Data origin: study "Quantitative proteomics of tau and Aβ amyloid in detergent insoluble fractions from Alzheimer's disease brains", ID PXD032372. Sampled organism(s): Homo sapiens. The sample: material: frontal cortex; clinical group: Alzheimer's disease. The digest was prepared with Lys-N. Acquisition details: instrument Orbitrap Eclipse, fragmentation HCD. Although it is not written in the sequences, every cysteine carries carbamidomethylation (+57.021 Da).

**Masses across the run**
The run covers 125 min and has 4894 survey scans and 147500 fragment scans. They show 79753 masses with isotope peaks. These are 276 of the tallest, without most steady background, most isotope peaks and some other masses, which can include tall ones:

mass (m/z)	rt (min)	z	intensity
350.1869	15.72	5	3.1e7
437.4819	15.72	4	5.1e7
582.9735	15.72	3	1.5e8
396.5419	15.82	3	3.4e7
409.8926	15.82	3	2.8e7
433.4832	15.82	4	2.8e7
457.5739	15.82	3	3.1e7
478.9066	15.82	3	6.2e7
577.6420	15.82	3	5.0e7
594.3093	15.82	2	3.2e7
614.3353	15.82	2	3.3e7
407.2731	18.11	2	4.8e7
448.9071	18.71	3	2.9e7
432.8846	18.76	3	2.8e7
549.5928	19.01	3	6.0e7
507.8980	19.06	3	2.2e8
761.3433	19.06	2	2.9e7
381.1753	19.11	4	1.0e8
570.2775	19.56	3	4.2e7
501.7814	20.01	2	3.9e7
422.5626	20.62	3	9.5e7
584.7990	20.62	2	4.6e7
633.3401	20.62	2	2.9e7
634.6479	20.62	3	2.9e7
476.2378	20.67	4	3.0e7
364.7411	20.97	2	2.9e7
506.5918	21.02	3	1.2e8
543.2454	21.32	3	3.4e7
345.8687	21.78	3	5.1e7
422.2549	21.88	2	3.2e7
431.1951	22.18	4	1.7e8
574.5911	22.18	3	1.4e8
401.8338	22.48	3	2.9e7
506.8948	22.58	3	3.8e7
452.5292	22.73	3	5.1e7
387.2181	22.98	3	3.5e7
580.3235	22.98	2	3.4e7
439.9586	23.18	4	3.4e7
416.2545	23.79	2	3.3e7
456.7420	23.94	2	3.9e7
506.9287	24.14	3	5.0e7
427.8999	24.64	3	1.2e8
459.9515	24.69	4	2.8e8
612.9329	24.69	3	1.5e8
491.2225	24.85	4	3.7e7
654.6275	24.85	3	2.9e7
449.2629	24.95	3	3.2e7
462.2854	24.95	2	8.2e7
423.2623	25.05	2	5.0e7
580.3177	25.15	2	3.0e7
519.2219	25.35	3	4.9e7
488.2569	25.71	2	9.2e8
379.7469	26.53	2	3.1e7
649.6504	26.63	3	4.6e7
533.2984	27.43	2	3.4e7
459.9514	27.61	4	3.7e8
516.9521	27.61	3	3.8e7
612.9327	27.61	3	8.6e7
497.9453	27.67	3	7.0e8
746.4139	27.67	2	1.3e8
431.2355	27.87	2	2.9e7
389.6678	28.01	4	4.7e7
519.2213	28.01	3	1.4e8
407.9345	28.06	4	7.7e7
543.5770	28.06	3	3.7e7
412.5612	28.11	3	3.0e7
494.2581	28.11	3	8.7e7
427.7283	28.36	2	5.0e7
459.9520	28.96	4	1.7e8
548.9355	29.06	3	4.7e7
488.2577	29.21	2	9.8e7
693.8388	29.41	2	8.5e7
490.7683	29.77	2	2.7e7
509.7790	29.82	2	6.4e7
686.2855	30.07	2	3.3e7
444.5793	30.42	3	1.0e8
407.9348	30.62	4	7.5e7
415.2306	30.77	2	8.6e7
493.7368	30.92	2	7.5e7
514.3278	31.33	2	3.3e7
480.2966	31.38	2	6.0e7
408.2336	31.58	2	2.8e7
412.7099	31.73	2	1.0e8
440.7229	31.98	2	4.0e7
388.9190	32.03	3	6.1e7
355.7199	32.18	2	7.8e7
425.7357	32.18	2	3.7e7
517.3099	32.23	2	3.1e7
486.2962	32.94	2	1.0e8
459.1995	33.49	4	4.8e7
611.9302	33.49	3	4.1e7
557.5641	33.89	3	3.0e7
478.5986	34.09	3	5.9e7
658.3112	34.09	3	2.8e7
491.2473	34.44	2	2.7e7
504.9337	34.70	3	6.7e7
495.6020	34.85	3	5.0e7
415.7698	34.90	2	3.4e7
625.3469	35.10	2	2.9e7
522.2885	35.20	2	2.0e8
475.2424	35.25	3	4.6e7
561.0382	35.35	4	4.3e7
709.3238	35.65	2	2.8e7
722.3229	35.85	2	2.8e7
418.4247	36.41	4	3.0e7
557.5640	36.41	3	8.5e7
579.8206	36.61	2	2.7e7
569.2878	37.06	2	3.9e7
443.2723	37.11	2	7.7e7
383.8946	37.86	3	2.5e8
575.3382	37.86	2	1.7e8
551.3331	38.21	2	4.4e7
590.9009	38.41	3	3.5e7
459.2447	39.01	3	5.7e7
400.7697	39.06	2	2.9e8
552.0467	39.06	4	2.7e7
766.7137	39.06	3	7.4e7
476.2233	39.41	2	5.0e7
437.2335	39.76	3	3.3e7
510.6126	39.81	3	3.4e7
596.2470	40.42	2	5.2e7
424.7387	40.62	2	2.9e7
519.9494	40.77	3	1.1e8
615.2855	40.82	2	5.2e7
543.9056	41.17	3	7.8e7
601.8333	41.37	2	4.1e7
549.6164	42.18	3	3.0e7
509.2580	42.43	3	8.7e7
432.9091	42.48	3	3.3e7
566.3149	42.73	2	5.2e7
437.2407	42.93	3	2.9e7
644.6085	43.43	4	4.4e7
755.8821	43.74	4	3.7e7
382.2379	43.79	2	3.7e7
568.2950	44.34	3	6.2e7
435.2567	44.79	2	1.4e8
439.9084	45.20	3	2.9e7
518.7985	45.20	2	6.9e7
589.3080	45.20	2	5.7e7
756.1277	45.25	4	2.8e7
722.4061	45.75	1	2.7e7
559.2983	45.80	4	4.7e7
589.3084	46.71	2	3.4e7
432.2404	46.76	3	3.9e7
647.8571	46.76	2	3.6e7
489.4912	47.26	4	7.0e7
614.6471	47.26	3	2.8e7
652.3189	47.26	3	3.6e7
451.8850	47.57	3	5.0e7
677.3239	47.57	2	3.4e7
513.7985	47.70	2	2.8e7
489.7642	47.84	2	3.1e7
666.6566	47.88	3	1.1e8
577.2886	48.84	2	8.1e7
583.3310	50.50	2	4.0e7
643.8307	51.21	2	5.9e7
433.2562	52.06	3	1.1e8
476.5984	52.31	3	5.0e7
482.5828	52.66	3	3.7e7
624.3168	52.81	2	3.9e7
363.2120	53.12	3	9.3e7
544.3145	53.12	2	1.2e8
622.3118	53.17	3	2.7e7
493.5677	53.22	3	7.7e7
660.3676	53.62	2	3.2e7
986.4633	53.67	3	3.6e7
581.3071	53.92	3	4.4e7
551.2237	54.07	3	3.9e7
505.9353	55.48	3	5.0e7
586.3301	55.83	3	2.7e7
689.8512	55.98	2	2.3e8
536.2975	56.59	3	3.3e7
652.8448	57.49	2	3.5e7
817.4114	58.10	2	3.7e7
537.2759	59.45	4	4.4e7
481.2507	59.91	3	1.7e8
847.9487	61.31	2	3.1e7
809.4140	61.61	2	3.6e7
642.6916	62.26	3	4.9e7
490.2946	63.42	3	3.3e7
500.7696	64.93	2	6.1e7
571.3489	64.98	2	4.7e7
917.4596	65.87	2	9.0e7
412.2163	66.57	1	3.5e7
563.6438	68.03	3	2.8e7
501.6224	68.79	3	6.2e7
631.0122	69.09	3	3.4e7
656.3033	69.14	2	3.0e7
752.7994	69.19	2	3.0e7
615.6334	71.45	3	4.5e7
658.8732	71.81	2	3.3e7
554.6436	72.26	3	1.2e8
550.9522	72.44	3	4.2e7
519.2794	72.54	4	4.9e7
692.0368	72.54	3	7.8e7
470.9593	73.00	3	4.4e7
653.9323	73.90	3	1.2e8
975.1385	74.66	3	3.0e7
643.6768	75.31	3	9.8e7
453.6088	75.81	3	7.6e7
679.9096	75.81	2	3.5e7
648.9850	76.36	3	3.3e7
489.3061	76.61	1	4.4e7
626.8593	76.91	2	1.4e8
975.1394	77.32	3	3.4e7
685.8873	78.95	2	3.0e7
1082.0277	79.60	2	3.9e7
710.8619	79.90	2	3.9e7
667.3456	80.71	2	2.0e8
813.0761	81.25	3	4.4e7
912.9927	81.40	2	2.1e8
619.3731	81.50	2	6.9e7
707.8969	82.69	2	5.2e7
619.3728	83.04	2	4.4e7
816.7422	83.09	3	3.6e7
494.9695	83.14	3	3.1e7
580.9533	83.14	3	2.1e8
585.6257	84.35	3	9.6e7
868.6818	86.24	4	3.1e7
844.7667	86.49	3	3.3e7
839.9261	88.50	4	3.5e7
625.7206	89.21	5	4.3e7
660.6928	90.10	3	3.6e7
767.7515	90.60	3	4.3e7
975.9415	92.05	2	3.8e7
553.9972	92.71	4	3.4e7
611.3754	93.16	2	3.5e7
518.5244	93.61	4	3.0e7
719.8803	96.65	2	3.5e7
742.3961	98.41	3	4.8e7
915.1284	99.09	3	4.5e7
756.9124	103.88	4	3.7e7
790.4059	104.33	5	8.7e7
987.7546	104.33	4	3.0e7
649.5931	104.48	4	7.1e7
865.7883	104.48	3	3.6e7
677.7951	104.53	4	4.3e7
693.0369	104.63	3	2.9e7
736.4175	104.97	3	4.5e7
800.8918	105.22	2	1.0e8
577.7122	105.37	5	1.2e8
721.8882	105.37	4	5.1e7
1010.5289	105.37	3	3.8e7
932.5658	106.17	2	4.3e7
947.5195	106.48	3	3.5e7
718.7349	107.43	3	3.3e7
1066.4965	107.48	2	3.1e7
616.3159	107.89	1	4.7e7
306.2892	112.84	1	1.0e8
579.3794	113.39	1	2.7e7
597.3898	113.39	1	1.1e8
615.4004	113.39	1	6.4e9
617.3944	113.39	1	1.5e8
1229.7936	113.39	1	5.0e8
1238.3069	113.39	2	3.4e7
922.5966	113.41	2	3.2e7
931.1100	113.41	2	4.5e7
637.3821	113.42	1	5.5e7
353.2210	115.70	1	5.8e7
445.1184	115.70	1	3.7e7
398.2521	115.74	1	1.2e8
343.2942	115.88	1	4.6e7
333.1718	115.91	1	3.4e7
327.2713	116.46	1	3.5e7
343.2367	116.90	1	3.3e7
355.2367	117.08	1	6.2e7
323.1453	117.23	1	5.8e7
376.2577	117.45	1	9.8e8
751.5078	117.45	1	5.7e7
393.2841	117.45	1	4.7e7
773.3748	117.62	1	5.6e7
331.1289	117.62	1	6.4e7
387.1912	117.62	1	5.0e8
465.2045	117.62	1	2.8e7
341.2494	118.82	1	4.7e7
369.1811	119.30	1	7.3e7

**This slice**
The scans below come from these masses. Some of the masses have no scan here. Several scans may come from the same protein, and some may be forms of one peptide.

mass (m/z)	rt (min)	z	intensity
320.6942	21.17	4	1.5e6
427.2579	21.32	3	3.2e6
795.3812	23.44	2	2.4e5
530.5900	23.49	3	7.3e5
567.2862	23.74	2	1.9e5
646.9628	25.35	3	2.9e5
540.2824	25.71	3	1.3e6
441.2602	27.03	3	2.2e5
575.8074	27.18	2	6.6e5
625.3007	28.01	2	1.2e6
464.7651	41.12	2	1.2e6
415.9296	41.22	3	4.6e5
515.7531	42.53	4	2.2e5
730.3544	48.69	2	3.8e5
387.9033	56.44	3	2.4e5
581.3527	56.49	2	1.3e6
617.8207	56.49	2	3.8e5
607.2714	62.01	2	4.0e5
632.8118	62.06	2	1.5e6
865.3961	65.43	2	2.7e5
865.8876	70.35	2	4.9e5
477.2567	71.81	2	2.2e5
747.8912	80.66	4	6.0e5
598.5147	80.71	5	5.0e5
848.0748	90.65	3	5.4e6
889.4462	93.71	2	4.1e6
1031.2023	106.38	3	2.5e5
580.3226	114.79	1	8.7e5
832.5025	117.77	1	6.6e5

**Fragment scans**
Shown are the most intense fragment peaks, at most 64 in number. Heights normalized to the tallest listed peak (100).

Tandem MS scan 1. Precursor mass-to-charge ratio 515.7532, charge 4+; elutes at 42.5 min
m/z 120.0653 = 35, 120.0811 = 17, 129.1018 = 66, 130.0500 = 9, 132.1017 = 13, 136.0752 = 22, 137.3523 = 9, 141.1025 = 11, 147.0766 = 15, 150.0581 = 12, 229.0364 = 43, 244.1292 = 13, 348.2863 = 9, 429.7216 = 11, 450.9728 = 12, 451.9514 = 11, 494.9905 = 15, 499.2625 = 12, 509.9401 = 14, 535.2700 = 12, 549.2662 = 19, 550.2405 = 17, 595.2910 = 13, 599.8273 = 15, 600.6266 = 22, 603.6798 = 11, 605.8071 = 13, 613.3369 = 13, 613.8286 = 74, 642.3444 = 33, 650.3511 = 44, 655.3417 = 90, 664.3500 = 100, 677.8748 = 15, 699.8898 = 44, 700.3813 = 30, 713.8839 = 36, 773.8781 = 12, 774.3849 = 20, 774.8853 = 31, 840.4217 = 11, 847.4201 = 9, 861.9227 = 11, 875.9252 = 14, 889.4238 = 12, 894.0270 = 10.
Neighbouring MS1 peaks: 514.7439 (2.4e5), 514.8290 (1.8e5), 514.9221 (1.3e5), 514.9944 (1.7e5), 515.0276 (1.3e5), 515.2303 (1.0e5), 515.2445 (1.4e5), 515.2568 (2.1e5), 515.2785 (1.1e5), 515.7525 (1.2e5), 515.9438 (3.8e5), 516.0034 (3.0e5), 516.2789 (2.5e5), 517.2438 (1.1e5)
Match: KRTDLCDHALHISHDEL (0.90)
Source protein: Protein canopy homolog 2 (CNPY2, Q9Y2B0)
Assignments:
- 132.1017: y1
- 774.3849: b6
- 889.4238: b7
- 549.2662: b9++
- 605.8071: b10++
- 600.6266: b15+++

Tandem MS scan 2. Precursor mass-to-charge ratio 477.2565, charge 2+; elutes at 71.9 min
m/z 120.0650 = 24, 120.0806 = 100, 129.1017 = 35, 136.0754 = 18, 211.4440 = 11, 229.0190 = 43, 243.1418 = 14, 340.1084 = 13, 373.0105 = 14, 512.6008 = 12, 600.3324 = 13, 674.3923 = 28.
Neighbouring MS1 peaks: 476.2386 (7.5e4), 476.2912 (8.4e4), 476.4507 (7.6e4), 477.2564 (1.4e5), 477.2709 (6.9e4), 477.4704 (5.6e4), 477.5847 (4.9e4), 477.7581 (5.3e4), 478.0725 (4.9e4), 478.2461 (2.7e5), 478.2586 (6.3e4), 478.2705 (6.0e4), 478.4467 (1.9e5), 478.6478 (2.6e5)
Match: KNLPFSFT (0.90)
Source protein: Erbin (ERBIN, Q96RT1) (or a close relative)
Assignments:
- 120.0650: y1
- 243.1418: b2
- 120.0806: immonium F

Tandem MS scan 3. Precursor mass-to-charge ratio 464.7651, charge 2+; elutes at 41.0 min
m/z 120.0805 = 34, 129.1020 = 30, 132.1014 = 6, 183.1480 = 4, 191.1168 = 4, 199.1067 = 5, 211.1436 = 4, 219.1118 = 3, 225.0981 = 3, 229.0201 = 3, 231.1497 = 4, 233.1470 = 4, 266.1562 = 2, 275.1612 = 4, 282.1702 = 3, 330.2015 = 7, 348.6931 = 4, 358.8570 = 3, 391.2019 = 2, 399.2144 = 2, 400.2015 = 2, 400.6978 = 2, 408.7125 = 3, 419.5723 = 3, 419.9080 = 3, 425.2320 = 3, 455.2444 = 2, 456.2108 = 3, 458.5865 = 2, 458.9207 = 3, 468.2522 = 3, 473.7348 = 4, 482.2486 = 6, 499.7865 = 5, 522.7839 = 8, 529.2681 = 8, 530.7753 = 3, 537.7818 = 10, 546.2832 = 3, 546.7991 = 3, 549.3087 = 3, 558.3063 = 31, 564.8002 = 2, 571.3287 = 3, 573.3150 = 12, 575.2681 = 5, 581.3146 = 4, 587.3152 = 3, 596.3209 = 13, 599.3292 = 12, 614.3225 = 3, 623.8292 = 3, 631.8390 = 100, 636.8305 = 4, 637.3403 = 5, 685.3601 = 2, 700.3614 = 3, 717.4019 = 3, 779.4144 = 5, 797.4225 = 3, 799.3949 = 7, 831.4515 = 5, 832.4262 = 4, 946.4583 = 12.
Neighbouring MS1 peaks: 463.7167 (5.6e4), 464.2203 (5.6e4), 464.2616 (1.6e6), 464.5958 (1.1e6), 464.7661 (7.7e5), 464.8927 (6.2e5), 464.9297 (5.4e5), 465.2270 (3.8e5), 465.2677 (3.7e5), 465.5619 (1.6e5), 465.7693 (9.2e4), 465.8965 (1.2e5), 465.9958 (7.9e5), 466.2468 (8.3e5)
Match: KVHSFPTL (0.85) or anything else (0.15)
Source protein: Protein disulfide-isomerase (P4HB, P07237)
Assignments:
- 132.1014: y1
- 233.1470: y2
- 330.2015: y3
- 599.3292: b5
- 348.6931: b6++
- 797.4225: b7
- 399.2144: b7++
- 546.2832: y5-H2O
- 211.1436: b2-NH3
- 581.3146: b5-H2O
- 779.4144: b7-H2O
- 571.3287: a5
- 120.0805: immonium F

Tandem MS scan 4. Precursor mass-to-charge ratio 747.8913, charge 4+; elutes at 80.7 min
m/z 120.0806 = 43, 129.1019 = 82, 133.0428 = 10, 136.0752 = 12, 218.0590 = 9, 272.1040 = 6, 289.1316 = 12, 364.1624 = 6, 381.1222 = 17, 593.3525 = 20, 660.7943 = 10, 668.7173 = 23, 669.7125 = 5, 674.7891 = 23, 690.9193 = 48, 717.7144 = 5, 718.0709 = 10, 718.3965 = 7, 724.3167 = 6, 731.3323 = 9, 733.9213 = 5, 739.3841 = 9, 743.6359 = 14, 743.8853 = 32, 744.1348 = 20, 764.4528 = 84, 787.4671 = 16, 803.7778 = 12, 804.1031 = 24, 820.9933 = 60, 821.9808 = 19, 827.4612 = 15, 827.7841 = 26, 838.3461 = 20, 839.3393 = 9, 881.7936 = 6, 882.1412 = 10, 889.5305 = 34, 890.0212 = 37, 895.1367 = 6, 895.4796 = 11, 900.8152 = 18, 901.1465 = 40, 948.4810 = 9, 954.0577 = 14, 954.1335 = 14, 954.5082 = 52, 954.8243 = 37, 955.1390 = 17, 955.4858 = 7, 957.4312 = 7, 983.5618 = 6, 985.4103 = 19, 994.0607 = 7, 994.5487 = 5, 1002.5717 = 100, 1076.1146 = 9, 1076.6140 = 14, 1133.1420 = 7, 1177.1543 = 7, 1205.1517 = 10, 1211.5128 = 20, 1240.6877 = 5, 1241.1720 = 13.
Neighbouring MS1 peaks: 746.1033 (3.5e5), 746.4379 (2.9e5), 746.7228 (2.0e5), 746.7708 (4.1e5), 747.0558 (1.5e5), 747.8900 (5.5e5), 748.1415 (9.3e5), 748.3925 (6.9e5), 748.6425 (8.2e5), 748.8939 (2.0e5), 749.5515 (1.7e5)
Match: KCGYAGSNFPEHIFPALVGRPIIRSTT (0.99)
Source protein: Actin-related protein 2 (ACTR2, P61160)
Assignments:
- 787.4671: y7
- 690.9193: y13++
- 764.4528: y14++
- 820.9933: y15++
- 889.5305: y16++
- 593.3525: y16+++
- 954.0577: y17++
- 1002.5717: y18++
- 668.7173: y18+++
- 1076.1146: y19++
- 1133.1420: y20++
- 1205.1517: y22++
- 803.7778: y22+++
- 1240.6877: y23++
- 827.4612: y23+++
- 881.7936: y24+++
- 900.8152: y25+++
- 289.1316: b2
- 724.3167: b7
- 838.3461: b8
- 985.4103: b9
- 1211.5128: b11
- 674.7891: b12++
- 731.3323: b13++
- 983.5618: y9-NH3
- 994.0607: y18-NH3++
- 272.1040: b2-NH3
- 743.6359: p-NH3++++
- 218.0590: internal CG
- 364.1624: internal PEH
- 381.1222: internal CGY
- 120.0806: immonium F
- 133.0428: immonium C(cam)
- 136.0752: immonium Y
- 743.8853: p-NH3++++ M+1
- 744.1348: p-NH3++++ M+2
- 901.1465: y25+++ M+1
- 1076.6140: y19++ M+1

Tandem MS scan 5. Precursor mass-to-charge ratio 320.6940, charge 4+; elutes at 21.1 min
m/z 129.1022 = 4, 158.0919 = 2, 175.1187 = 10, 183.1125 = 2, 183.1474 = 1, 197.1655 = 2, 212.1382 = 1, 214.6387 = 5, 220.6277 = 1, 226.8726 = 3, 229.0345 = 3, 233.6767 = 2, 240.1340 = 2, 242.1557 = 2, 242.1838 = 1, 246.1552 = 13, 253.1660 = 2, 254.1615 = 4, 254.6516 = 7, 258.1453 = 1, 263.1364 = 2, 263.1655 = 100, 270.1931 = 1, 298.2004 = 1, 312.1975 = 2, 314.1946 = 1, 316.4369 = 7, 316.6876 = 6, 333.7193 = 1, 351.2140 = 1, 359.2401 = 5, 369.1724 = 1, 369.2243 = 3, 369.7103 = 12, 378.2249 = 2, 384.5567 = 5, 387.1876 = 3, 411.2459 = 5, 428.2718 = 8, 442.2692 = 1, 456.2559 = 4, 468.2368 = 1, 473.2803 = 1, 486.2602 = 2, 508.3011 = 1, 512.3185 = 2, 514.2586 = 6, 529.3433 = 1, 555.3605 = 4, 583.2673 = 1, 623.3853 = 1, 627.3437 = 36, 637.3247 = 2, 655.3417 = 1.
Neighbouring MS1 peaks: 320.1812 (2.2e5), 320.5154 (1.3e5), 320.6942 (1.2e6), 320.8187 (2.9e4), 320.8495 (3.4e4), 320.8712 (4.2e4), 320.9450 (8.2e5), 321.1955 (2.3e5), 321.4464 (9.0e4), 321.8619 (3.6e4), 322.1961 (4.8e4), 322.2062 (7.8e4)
Match: KIRIEDPPRR (0.99)
Source protein: Actin-related protein 2 (ACTR2, P61160)
Assignments:
- 175.1187: y1
- 428.2718: y3
- 214.6387: y3++
- 263.1655: y4++
- 384.5567: y9+++
- 242.1838: b2
- 378.2249: b6++
- 369.2243: b9+++
- 158.0919: y1-NH3
- 314.1946: y2-NH3
- 411.2459: y3-NH3
- 508.3011: y4-NH3
- 254.6516: y4-NH3++
- 623.3853: b5-NH3
- 312.1975: b5-NH3++
- 369.7103: b6-NH3++
- 316.4369: p-NH3++++
- 254.1615: internal PR
- 270.1931: internal IR
- 351.2140: internal PPR
- 512.3185: internal IRIE
- 514.2586: internal RIED
- 316.6876: p-NH3++++ M+1

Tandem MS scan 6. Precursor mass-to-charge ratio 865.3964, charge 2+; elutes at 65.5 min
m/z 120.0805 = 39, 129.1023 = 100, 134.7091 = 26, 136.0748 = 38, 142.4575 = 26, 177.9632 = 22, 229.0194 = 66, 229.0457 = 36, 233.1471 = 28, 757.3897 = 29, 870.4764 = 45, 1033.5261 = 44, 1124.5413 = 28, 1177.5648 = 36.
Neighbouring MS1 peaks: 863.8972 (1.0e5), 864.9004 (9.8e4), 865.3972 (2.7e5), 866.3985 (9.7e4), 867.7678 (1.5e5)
Match: KASLNGADIYSGCCTL (0.90)
Source protein: Heterogeneous nuclear ribonucleoprotein L (HNRNPL, P14866)
Assignments:
- 233.1471: y2
- 757.3897: b8
- 870.4764: b9
- 1033.5261: b10
- 1177.5648: b12
- 136.0748: immonium Y

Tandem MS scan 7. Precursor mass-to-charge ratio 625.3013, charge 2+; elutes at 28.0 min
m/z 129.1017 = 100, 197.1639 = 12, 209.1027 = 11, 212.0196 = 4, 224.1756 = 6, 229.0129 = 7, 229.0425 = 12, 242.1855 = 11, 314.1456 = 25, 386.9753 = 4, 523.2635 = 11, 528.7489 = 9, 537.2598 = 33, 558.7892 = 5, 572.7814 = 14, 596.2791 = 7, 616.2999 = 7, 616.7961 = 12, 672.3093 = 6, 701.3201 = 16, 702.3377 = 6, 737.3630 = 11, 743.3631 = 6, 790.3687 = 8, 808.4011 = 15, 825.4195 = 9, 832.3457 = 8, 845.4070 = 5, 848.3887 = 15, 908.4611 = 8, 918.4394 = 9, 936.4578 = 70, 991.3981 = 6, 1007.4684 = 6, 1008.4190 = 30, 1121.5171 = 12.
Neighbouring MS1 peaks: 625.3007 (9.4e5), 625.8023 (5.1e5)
Match: KLCFSTAQHAS (0.99)
Source protein: Heterogeneous nuclear ribonucleoprotein L (HNRNPL, P14866)
Assignments:
- 314.1456: y3
- 701.3201: y7
- 848.3887: y8
- 1008.4190: y9
- 242.1855: b2
- 737.3630: b6
- 808.4011: b7
- 936.4578: b8
- 537.2598: b9++
- 572.7814: b10++
- 596.2791: y6-H2O
- 991.3981: y9-NH3
- 224.1756: b2-H2O
- 528.7489: b9-NH3++
- 908.4611: a8
- 616.2999: p-H2O++
- 209.1027: internal HA

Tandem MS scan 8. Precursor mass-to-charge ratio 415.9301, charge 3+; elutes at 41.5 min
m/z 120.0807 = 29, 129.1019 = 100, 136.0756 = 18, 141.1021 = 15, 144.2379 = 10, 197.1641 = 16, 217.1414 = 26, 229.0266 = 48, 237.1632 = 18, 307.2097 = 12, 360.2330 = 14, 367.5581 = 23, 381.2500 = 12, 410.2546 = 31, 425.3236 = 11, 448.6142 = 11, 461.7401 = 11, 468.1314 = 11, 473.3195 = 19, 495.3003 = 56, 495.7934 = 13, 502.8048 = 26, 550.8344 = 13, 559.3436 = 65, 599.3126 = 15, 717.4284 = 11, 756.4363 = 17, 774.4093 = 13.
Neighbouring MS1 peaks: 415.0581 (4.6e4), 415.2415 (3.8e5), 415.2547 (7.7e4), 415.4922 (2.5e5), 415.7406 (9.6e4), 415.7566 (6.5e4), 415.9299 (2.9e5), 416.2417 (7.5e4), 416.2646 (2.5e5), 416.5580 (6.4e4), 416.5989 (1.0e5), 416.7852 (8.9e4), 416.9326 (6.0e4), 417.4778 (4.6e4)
Match: KIRIFDLGRK (0.90)
Source protein: Large ribosomal subunit protein uL16 (RPL10, P27635) (or a close relative)
Assignments:
- 360.2330: y3
- 473.3195: y4
- 237.1632: y4++
- 502.8048: y8++
- 559.3436: y9++
- 129.1019: y1-H2O
- 550.8344: y9-NH3++
- 756.4363: b6-NH3
- 410.2546: p-NH3+++
- 120.0807: immonium F

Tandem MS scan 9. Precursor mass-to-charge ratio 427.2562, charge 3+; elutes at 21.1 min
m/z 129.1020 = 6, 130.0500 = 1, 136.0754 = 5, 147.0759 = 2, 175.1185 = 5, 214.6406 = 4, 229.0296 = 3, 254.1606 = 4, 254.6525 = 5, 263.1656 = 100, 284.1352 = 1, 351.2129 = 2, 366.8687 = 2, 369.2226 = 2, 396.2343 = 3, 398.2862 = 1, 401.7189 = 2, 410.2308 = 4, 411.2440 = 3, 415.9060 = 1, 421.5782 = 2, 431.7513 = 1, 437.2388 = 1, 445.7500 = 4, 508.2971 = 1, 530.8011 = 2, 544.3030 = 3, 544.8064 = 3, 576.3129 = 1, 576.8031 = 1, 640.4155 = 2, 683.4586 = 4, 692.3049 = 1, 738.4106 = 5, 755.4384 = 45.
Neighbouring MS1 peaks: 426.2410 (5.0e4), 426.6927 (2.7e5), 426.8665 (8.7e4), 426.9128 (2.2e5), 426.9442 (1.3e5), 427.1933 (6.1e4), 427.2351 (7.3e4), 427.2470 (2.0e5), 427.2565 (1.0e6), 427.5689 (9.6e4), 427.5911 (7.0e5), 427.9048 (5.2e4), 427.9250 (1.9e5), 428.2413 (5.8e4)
The same neutral mass as scan 5, at another charge and at about the same time. Recurring here: that scan's y1, y3++ and y4++.
Match: KIRIEDPPRR (0.99)
Source protein: Actin-related protein 2 (ACTR2, P61160)
Assignments:
- 175.1185: y1
- 214.6406: y3++
- 263.1656: y4++
- 398.2862: b3
- 640.4155: b5
- 755.4384: b6
- 411.2440: y3-NH3
- 508.2971: y4-NH3
- 254.6525: y4-NH3++
- 738.4106: b6-NH3
- 421.5782: p-NH3+++
- 254.1606: internal PR
- 351.2129: internal PPR

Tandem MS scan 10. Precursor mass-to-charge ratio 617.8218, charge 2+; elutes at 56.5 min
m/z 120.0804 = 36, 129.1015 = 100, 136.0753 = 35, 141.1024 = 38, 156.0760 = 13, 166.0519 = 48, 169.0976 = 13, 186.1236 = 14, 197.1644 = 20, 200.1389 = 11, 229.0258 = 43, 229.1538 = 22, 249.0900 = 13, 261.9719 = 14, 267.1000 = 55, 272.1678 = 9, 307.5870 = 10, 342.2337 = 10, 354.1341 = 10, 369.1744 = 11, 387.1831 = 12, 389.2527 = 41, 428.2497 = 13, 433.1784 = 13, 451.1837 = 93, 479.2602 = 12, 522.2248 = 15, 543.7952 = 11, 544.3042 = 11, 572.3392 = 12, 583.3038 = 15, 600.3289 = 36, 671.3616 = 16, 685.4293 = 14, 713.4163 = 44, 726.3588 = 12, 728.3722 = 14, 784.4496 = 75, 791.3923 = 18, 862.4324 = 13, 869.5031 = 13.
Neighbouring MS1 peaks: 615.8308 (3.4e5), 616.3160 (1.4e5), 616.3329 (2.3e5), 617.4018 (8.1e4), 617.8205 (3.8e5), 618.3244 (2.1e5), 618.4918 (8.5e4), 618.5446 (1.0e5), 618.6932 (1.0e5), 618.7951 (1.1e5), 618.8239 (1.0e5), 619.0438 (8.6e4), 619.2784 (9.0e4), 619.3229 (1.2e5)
Match: no confident match

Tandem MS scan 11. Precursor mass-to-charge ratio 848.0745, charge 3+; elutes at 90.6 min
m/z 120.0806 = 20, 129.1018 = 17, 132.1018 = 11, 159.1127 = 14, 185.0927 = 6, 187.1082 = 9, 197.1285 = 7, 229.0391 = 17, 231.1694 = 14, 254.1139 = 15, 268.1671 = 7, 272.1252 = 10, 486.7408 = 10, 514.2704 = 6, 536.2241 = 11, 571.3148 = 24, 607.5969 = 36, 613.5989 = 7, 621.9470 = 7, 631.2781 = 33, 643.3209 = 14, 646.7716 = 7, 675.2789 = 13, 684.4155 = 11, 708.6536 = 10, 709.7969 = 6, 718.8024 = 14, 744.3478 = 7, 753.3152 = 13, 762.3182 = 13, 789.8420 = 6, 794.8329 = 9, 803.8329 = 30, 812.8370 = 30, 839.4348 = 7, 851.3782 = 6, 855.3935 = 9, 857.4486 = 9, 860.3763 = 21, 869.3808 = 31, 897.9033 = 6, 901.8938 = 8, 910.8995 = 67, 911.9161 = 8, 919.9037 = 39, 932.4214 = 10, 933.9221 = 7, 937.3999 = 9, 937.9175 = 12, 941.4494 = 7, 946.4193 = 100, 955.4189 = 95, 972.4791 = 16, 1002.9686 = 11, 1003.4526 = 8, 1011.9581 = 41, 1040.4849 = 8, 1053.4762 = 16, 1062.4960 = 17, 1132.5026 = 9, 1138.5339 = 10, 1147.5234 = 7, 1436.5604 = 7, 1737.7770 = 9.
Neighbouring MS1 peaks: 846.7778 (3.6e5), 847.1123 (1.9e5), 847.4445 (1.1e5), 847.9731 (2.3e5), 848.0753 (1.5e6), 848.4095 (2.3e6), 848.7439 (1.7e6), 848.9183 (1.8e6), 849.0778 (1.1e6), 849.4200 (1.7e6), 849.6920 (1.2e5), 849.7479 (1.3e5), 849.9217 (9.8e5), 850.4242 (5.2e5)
Match: KTFHETLDCCGSSTLTALTTSVL (0.99)
Source protein: CD81 antigen (CD81, P60033)
Assignments:
- 132.1018: y1
- 231.1694: y2
- 514.2704: b4
- 643.3209: b5
- 857.4486: b7
- 972.4791: b8
- 486.7408: b8++
- 1132.5026: b9
- 646.7716: b10++
- 675.2789: b11++
- 718.8024: b12++
- 762.3182: b13++
- 812.8370: b14++
- 1737.7770: b15
- 869.3808: b15++
- 919.9037: b16++
- 955.4189: b17++
- 1011.9581: b18++
- 1062.4960: b19++
- 839.4348: b7-H2O
- 709.7969: b12-H2O++
- 753.3152: b13-H2O++
- 803.8329: b14-H2O++
- 860.3763: b15-H2O++
- 910.8995: b16-H2O++
- 946.4193: b17-H2O++
- 1002.9686: b18-H2O++
- 1003.4526: b18-NH3++
- 1053.4762: b19-H2O++
- 1147.5234: b21-H2O++
- 159.1127: internal SV-CO
- 187.1082: internal SV
- 120.0806: immonium F

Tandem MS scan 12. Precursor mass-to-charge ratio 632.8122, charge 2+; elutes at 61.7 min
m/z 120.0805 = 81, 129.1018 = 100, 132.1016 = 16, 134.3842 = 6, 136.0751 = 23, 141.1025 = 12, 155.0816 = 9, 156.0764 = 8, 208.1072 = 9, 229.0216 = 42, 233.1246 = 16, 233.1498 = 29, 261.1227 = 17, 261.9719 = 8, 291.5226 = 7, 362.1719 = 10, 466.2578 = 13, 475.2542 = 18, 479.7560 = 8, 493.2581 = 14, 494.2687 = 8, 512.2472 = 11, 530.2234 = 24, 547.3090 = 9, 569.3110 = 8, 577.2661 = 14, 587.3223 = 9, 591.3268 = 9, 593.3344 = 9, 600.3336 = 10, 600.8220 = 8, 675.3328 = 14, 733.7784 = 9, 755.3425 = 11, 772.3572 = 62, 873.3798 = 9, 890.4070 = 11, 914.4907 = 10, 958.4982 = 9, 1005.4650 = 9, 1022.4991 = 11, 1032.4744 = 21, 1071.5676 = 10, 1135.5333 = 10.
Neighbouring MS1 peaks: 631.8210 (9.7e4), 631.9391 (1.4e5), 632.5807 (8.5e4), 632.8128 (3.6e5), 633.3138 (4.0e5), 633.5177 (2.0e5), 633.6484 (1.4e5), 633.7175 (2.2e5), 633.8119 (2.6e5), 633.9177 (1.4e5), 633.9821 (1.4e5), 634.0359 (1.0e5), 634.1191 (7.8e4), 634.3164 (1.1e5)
Match: KNPN(deam)GPYPYTL (0.75) or KN(deam)PNGPYPYTL (0.20)
The doubt is over which residue is modified.
Source protein: Heterogeneous nuclear ribonucleoprotein L (HNRNPL, P14866)
Assignments for the first candidate:
- 132.1016: y1
- 233.1498: y2
- 493.2581: y4
- 1022.4991: y9
- 512.2472: b5
- 772.3572: b7
- 1032.4744: b9
- 475.2542: y4-H2O
- 1005.4650: y9-NH3
- 755.3425: b7-NH3
- 362.1719: internal PYT
- 530.2234: internal PN(deam)GPY
- 136.0751: immonium Y

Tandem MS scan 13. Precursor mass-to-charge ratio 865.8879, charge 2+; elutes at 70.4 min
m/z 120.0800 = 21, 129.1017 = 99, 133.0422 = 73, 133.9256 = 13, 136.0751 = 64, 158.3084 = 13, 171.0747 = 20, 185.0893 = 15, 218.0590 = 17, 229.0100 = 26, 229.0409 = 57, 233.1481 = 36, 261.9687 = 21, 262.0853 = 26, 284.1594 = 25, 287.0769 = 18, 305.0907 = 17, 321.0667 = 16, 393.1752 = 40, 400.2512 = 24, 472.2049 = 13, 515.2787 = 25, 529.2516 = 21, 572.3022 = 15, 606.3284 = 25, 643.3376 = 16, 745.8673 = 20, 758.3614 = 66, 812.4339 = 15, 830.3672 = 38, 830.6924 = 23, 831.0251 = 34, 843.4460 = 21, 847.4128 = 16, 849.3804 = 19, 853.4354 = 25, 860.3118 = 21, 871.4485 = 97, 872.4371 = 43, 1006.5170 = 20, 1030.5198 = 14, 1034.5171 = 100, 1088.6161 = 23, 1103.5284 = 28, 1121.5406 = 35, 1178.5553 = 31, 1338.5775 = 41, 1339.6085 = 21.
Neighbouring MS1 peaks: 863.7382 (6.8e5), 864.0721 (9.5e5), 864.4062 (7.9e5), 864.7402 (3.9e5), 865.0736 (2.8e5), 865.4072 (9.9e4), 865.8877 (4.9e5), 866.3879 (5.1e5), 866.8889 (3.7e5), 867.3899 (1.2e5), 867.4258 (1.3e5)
Relative to scan 6, this peptide measures about 0.98 Da heavier. Shared peaks include scan 6's y2. Shifted by that mass: scan 6's b8 to 758.3614, b9 to 871.4485, b10 to 1034.5171, b12 to 1178.5553.
Match: KASLN(deam)GADIYSGCCTL (0.98)
Source protein: Heterogeneous nuclear ribonucleoprotein L (HNRNPL, P14866)
Assignments:
- 233.1481: y2
- 393.1752: y3
- 860.3118: y7
- 400.2512: b4
- 515.2787: b5
- 572.3022: b6
- 643.3376: b7
- 758.3614: b8
- 871.4485: b9
- 1034.5171: b10
- 1121.5406: b11
- 1178.5553: b12
- 1338.5775: b13
- 853.4354: b9-H2O
- 1103.5284: b11-H2O
- 843.4460: a9
- 1006.5170: a10
- 218.0590: internal GC
- 262.0853: internal CT
- 287.0769: internal SGC-H2O
- 305.0907: internal SGC
- 321.0667: internal CC
- 133.0422: immonium C(cam)
- 136.0751: immonium Y

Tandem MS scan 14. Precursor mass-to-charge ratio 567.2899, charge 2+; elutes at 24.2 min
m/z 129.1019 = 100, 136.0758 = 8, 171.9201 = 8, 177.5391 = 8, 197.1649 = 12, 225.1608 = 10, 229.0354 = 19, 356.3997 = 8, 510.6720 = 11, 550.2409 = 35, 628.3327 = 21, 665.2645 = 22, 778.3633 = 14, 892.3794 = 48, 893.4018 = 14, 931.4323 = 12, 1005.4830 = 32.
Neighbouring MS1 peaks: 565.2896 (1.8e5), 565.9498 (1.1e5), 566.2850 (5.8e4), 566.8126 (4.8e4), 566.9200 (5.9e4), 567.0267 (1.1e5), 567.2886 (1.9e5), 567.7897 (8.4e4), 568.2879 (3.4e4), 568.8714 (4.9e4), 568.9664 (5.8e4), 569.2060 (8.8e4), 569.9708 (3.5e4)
Match: KLNIDTRNC (0.99)
Source protein: Actin-related protein 2 (ACTR2, P61160)
Assignments:
- 550.2409: y4
- 665.2645: y5
- 778.3633: y6
- 892.3794: y7
- 1005.4830: y8
- 225.1608: b2-NH3

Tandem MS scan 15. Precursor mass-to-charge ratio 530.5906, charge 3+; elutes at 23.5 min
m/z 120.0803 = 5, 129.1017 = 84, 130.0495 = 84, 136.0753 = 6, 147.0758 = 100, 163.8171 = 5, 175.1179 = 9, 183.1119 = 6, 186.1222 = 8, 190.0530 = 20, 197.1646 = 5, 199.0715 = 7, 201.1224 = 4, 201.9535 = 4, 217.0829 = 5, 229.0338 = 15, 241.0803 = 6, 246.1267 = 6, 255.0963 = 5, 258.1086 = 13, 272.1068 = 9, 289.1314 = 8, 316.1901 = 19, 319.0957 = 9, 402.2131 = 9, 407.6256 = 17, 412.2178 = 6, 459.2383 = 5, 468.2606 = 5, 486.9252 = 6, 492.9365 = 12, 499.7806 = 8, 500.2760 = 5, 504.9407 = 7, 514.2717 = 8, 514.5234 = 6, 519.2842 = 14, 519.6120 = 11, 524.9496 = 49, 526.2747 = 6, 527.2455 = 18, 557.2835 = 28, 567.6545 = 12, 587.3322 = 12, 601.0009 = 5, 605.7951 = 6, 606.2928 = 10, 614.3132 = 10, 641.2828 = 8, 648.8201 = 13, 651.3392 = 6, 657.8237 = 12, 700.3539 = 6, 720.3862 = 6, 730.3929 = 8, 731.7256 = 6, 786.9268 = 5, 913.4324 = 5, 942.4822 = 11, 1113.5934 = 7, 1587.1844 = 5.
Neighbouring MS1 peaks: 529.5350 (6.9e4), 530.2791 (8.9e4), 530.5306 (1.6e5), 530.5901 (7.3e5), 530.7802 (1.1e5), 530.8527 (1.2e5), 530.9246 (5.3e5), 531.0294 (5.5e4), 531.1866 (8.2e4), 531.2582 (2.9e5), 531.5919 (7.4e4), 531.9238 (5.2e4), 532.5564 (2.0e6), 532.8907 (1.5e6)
Match: KCIGKPGGSLDNSEQ (0.99)
Source protein: Mitochondrial import inner membrane translocase subunit Tim13 (TIMM13, Q9Y5L4)
Assignments:
- 147.0758: y1
- 289.1314: b2
- 402.2131: b3
- 459.2383: b4
- 587.3322: b5
- 499.7806: b10++
- 1113.5934: b11
- 557.2835: b11++
- 614.3132: b12++
- 657.8237: b13++
- 130.0495: y1-NH3
- 258.1086: y2-H2O
- 272.1068: b2-NH3
- 605.7951: b12-NH3++
- 648.8201: b13-H2O++
- 412.2178: internal PGGSL
- 527.2455: internal PGGSLD

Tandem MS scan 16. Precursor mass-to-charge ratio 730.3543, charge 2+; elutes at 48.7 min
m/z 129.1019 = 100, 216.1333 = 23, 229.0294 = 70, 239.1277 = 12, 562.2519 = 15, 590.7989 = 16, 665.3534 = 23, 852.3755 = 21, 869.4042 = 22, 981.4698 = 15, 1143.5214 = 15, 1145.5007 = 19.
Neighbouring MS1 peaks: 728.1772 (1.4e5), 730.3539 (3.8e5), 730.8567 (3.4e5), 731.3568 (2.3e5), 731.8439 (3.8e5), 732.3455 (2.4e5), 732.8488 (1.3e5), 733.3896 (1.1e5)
Match: KSVSDYDGKLSNF (0.90)
Source protein: Protein disulfide-isomerase (P4HB, P07237)
Assignments:
- 665.3534: y6
- 1145.5007: y10
- 216.1333: b2
- 852.3755: b8
- 590.7989: b11++

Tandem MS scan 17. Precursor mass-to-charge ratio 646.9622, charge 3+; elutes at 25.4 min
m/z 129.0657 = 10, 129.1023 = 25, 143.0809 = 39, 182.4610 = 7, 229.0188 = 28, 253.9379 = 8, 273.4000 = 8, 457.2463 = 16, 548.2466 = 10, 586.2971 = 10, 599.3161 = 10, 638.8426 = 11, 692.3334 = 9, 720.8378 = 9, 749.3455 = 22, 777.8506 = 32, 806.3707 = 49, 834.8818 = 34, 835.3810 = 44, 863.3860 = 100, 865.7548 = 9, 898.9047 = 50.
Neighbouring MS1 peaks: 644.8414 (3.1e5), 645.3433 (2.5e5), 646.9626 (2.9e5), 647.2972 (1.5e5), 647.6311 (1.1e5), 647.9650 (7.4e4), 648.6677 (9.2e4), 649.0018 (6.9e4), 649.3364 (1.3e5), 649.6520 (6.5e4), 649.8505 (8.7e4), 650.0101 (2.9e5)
Match: AAAGGGGGGGRYYGGGSEGGRAP (0.99)
Source protein: Heterogeneous nuclear ribonucleoprotein L (HNRNPL, P14866)
Assignments:
- 457.2463: y5
- 586.2971: y6
- 692.3334: y14++
- 720.8378: y15++
- 749.3455: y16++
- 777.8506: y17++
- 806.3707: y18++
- 834.8818: y19++
- 863.3860: y20++
- 898.9047: y21++
- 143.0809: b2
- 548.2466: b13++
- 129.0657: internal AG
- 835.3810: y19++ M+1

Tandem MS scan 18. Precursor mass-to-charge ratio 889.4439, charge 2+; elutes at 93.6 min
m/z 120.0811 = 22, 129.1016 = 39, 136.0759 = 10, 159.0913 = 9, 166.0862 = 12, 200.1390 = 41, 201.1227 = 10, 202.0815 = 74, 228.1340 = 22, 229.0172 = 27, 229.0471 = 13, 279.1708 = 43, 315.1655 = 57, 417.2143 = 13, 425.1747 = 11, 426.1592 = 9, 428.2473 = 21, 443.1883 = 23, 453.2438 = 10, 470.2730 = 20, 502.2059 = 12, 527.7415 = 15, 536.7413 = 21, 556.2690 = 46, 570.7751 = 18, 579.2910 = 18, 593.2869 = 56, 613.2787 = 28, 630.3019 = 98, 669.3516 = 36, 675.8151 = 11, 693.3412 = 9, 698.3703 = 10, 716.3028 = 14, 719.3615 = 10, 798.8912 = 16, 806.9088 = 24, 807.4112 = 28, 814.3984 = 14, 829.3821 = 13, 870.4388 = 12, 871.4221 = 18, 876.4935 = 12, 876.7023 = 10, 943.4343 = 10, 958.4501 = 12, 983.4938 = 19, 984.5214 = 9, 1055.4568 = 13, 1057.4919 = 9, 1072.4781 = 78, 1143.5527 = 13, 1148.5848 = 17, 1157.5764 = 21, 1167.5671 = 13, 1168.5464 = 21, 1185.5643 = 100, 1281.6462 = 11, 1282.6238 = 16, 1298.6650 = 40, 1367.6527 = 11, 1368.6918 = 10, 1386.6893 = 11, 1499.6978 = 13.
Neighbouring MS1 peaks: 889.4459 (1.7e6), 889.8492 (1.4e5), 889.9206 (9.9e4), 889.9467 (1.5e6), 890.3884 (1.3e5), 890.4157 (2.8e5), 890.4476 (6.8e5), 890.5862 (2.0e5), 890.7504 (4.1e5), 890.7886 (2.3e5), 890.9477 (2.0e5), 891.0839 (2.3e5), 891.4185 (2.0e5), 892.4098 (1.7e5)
Match: KNNLCPSGSNIISNLF (0.99)
Source protein: CD81 antigen (CD81, P60033)
Assignments:
- 166.0862: y1
- 279.1708: y2
- 1148.5848: y11
- 470.2730: b4
- 630.3019: b5
- 814.3984: b7
- 871.4221: b8
- 958.4501: b9
- 1072.4781: b10
- 536.7413: b10++
- 1185.5643: b11
- 593.2869: b11++
- 1298.6650: b12
- 693.3412: b13++
- 1499.6978: b14
- 806.9088: b15++
- 453.2438: b4-NH3
- 613.2787: b5-NH3
- 1055.4568: b10-NH3
- 527.7415: b10-H2O++
- 1167.5671: b11-H2O
- 1168.5464: b11-NH3
- 1281.6462: b12-NH3
- 1367.6527: b13-H2O
- 1157.5764: a11
- 200.1390: internal NL-CO
- 201.1227: internal IS
- 202.0815: internal SN
- 228.1340: internal NL
- 315.1655: internal SNI
- 428.2473: internal SNII
- 443.1883: internal PSGSN
- 502.2059: internal NNLC
- 556.2690: internal PSGSNI
- 120.0811: immonium F
- 807.4112: b15++ M+1

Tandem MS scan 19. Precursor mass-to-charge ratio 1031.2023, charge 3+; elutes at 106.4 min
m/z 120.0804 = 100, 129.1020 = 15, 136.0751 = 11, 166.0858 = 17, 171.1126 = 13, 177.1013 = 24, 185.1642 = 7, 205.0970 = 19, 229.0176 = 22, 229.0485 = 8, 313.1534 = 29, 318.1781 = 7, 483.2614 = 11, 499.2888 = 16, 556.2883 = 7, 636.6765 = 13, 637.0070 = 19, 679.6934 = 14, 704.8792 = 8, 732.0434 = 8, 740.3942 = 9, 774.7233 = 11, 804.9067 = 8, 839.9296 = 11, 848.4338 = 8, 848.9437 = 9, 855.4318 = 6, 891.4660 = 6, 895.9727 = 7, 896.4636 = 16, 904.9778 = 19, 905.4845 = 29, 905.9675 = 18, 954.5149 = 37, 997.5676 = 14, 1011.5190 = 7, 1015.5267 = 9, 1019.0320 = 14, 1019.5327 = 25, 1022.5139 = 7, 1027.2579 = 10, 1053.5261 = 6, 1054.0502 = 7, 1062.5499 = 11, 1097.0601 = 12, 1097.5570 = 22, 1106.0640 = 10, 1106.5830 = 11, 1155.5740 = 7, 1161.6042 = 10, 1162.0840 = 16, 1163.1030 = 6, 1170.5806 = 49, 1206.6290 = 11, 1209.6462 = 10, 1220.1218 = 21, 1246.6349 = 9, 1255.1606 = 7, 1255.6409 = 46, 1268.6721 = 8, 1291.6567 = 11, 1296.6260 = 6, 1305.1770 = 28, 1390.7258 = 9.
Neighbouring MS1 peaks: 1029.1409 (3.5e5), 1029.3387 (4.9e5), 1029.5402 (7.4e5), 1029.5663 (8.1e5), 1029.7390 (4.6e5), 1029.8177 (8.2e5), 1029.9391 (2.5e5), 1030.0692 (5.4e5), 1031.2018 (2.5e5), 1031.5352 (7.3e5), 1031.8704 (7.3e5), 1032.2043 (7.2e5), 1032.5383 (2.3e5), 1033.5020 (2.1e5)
Match: KRTGPAATTLPDGAAAESLVESSEVAVIGFF (0.99)
Source protein: Protein disulfide-isomerase (P4HB, P07237)
Assignments:
- 166.0858: y1
- 313.1534: y2
- 483.2614: y4
- 997.5676: b10
- 499.2888: b10++
- 1209.6462: b12
- 704.8792: b15++
- 740.3942: b16++
- 804.9067: b17++
- 848.4338: b18++
- 904.9778: b19++
- 954.5149: b20++
- 1019.0320: b21++
- 1062.5499: b22++
- 1106.0640: b23++
- 1170.5806: b24++
- 1220.1218: b25++
- 1255.6409: b26++
- 1305.1770: b27++
- 1390.7258: b15-H2O
- 839.9296: b18-NH3++
- 895.9727: b19-H2O++
- 896.4636: b19-NH3++
- 1053.5261: b22-H2O++
- 1054.0502: b22-NH3++
- 1097.0601: b23-H2O++
- 1097.5570: b23-NH3++
- 1162.0840: b24-NH3++
- 1246.6349: b26-H2O++
- 171.1126: internal VA
- 177.1013: internal GF-CO
- 205.0970: internal GF
- 318.1781: internal IGF
- 120.0804: immonium F
- 905.4845: b19++ M+1
- 1019.5327: b21++ M+1

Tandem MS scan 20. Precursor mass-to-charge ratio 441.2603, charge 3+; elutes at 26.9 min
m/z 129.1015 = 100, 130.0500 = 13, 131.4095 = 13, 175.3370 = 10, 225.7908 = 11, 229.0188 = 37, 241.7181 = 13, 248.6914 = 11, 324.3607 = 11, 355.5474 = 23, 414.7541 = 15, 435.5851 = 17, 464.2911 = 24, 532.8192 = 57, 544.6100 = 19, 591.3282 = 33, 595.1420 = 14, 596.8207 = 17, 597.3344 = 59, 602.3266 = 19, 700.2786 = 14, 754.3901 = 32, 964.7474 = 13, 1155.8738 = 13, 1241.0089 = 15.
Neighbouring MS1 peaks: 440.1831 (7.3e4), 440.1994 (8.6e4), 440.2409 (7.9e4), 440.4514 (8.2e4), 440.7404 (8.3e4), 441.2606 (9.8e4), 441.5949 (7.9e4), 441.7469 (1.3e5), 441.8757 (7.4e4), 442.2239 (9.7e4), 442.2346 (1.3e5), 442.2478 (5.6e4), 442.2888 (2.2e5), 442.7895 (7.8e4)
Match: KEHVIEALRRA (0.90)
Source protein: Large ribosomal subunit protein uL16 (RPL10, P27635)
Assignments:
- 414.7541: y7++
- 464.2911: y8++
- 532.8192: y9++
- 355.5474: y9+++
- 597.3344: y10++
- 435.5851: p-NH3+++

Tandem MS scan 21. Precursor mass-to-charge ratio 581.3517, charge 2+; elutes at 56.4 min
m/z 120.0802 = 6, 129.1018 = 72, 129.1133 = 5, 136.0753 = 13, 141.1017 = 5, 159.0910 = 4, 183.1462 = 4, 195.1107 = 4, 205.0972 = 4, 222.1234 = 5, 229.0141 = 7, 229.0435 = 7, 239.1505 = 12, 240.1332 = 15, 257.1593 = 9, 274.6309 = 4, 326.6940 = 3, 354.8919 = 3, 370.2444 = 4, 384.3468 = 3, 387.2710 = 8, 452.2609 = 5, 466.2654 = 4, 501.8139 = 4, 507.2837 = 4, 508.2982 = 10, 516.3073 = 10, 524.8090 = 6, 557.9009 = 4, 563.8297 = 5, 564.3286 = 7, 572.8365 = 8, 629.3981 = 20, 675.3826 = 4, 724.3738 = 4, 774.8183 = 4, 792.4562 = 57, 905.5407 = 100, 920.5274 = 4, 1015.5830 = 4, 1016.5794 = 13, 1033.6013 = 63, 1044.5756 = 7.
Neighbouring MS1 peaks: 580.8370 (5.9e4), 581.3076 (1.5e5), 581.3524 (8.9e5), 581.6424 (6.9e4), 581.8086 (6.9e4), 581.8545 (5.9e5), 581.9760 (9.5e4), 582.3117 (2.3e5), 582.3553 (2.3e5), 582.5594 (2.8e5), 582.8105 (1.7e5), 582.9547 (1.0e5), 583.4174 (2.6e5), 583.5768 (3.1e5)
Match: KQLYLERVL (0.99)
Source protein: Actin-related protein 2 (ACTR2, P61160)
Assignments:
- 387.2710: y3
- 516.3073: y4
- 629.3981: y5
- 792.4562: y6
- 905.5407: y7
- 1033.6013: y8
- 257.1593: b2
- 370.2444: b3
- 466.2654: b7++
- 1015.5830: y8-H2O
- 1016.5794: y8-NH3
- 508.2982: y8-H2O++
- 239.1505: b2-H2O
- 240.1332: b2-NH3
- 507.2837: b8-NH3++
- 572.8365: p-NH3++
- 129.1133: immonium R
- 136.0753: immonium Y

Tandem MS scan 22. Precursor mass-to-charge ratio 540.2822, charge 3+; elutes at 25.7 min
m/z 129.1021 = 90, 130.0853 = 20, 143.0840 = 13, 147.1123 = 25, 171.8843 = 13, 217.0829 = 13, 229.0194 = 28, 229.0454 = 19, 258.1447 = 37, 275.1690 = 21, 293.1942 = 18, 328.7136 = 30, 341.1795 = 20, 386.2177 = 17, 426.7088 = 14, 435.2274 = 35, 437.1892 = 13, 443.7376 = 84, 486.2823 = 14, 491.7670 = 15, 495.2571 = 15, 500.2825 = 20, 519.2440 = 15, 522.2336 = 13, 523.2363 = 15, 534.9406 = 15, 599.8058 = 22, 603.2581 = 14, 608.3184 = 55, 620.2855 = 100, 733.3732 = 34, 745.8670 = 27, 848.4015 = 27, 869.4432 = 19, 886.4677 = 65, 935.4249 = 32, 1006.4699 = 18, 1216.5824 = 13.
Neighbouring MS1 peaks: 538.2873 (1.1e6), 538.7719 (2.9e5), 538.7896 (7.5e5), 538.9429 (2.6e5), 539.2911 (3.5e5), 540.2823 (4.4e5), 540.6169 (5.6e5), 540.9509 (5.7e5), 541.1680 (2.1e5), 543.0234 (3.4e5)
Match: KQRSLASDITDEQK (0.99)
Source protein: Ribosyldihydronicotinamide dehydrogenase [quinone] (NQO2, P16083)
Assignments:
- 147.1123: y1
- 275.1690: y2
- 519.2440: y4
- 620.2855: y5
- 733.3732: y6
- 848.4015: y7
- 935.4249: y8
- 1006.4699: y9
- 745.8670: y13++
- 886.4677: b8
- 443.7376: b8++
- 500.2825: b9++
- 608.3184: b11++
- 129.1021: y1-H2O
- 130.0853: y1-NH3
- 258.1447: y2-NH3
- 603.2581: y5-NH3
- 869.4432: b8-NH3
- 435.2274: b8-NH3++
- 491.7670: b9-NH3++
- 599.8058: b11-NH3++
- 217.0829: internal TD

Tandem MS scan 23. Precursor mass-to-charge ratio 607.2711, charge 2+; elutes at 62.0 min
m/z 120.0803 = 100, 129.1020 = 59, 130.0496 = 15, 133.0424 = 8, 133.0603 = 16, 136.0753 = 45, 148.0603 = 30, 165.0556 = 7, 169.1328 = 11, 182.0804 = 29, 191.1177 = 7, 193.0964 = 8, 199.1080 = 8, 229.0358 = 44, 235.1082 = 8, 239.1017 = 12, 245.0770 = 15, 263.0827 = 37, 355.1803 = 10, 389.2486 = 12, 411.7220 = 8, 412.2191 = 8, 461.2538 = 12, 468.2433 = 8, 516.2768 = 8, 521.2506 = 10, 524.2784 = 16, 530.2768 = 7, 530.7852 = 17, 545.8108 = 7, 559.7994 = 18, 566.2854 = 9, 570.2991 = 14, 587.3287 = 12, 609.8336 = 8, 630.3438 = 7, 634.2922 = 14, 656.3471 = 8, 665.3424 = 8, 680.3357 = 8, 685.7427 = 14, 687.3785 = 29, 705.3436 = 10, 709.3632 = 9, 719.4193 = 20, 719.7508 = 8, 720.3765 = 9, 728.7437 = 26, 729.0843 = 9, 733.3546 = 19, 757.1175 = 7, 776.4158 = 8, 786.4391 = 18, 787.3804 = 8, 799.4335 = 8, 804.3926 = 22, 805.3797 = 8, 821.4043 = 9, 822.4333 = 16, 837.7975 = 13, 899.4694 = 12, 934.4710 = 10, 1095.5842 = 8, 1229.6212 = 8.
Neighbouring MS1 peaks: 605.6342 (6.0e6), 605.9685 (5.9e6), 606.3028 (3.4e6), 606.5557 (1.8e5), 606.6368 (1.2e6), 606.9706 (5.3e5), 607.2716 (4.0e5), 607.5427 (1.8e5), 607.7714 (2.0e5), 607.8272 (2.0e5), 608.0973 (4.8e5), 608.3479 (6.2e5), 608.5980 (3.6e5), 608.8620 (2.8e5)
Match: KNFEDVAFDE (0.99)
Source protein: Protein disulfide-isomerase (P4HB, P07237)
Assignments:
- 148.0603: y1
- 263.0827: y2
- 634.2922: b5
- 733.3546: b6
- 804.3926: b7
- 130.0496: y1-H2O
- 245.0770: y2-H2O
- 120.0803: immonium F

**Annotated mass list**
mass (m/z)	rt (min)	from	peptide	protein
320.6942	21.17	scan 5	KIRIEDPPRR	ACTR2
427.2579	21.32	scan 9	KIRIEDPPRR	ACTR2
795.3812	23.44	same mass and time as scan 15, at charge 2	KCIGKPGGSLDNSEQ	TIMM13
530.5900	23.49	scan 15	KCIGKPGGSLDNSEQ	TIMM13
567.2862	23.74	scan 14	KLNIDTRNC	ACTR2
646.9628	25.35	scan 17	AAAGGGGGGGRYYGGGSEGGRAP	HNRNPL
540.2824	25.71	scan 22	KQRSLASDITDEQK	NQO2
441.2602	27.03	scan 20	KEHVIEALRRA	RPL10
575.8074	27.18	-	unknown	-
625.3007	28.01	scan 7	KLCFSTAQHAS	HNRNPL
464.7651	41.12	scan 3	KVHSFPTL	P4HB
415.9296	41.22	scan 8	KIRIFDLGRK	RPL10 (or a close relative)
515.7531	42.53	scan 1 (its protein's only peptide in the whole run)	KRTDLCDHALHISHDEL	CNPY2 (rests on one peptide)
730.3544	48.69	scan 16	KSVSDYDGKLSNF	P4HB
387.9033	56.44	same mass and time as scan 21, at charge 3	KQLYLERVL	ACTR2
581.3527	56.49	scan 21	KQLYLERVL	ACTR2
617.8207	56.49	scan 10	unknown	-
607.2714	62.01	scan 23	KNFEDVAFDE	P4HB
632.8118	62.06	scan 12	KNPN(deam)GPYPYTL (site uncertain)	HNRNPL
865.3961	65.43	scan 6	KASLNGADIYSGCCTL	HNRNPL
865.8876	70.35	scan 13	KASLN(deam)GADIYSGCCTL	HNRNPL
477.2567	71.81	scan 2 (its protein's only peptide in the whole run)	KNLPFSFT	ERBIN (or a close relative) (rests on one peptide)
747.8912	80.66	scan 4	KCGYAGSNFPEHIFPALVGRPIIRSTT	ACTR2
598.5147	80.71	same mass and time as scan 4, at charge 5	KCGYAGSNFPEHIFPALVGRPIIRSTT	ACTR2
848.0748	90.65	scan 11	KTFHETLDCCGSSTLTALTTSVL	CD81
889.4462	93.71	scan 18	KNNLCPSGSNIISNLF	CD81
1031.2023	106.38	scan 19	KRTGPAATTLPDGAAAESLVESSEVAVIGFF	P4HB
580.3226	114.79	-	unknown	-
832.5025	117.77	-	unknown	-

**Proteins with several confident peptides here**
- Scans 3, 16, 19 and 23: 4 peptides of Protein disulfide-isomerase (P4HB, P07237). These scans cover residues 131-161, 263-275, 375-384 and 436-443 of its 508 residues.
- Scans 4, 5, 9, 14 and 21: 4 peptides of Actin-related protein 2 (ACTR2, P61160). These scans cover residues 19-45, 97-105, 322-330 and 341-350 of its 394 residues.
- Scans 6, 7, 12, 13 and 17: 4 peptides of Heterogeneous nuclear ribonucleoprotein L (HNRNPL, P14866). These scans cover residues 36-58, 248-263 and 568-589 of its 589 residues.
- Scans 8 and 20: 2 peptides of Large ribosomal subunit protein uL16 (RPL10, P27635). These scans cover residues 30-39 and 145-155 of its 214 residues. 1 of the peptides could also come from a close relative.
- Scans 11 and 18: 2 peptides of CD81 antigen (CD81, P60033). These scans cover residues 148-186 of its 236 residues.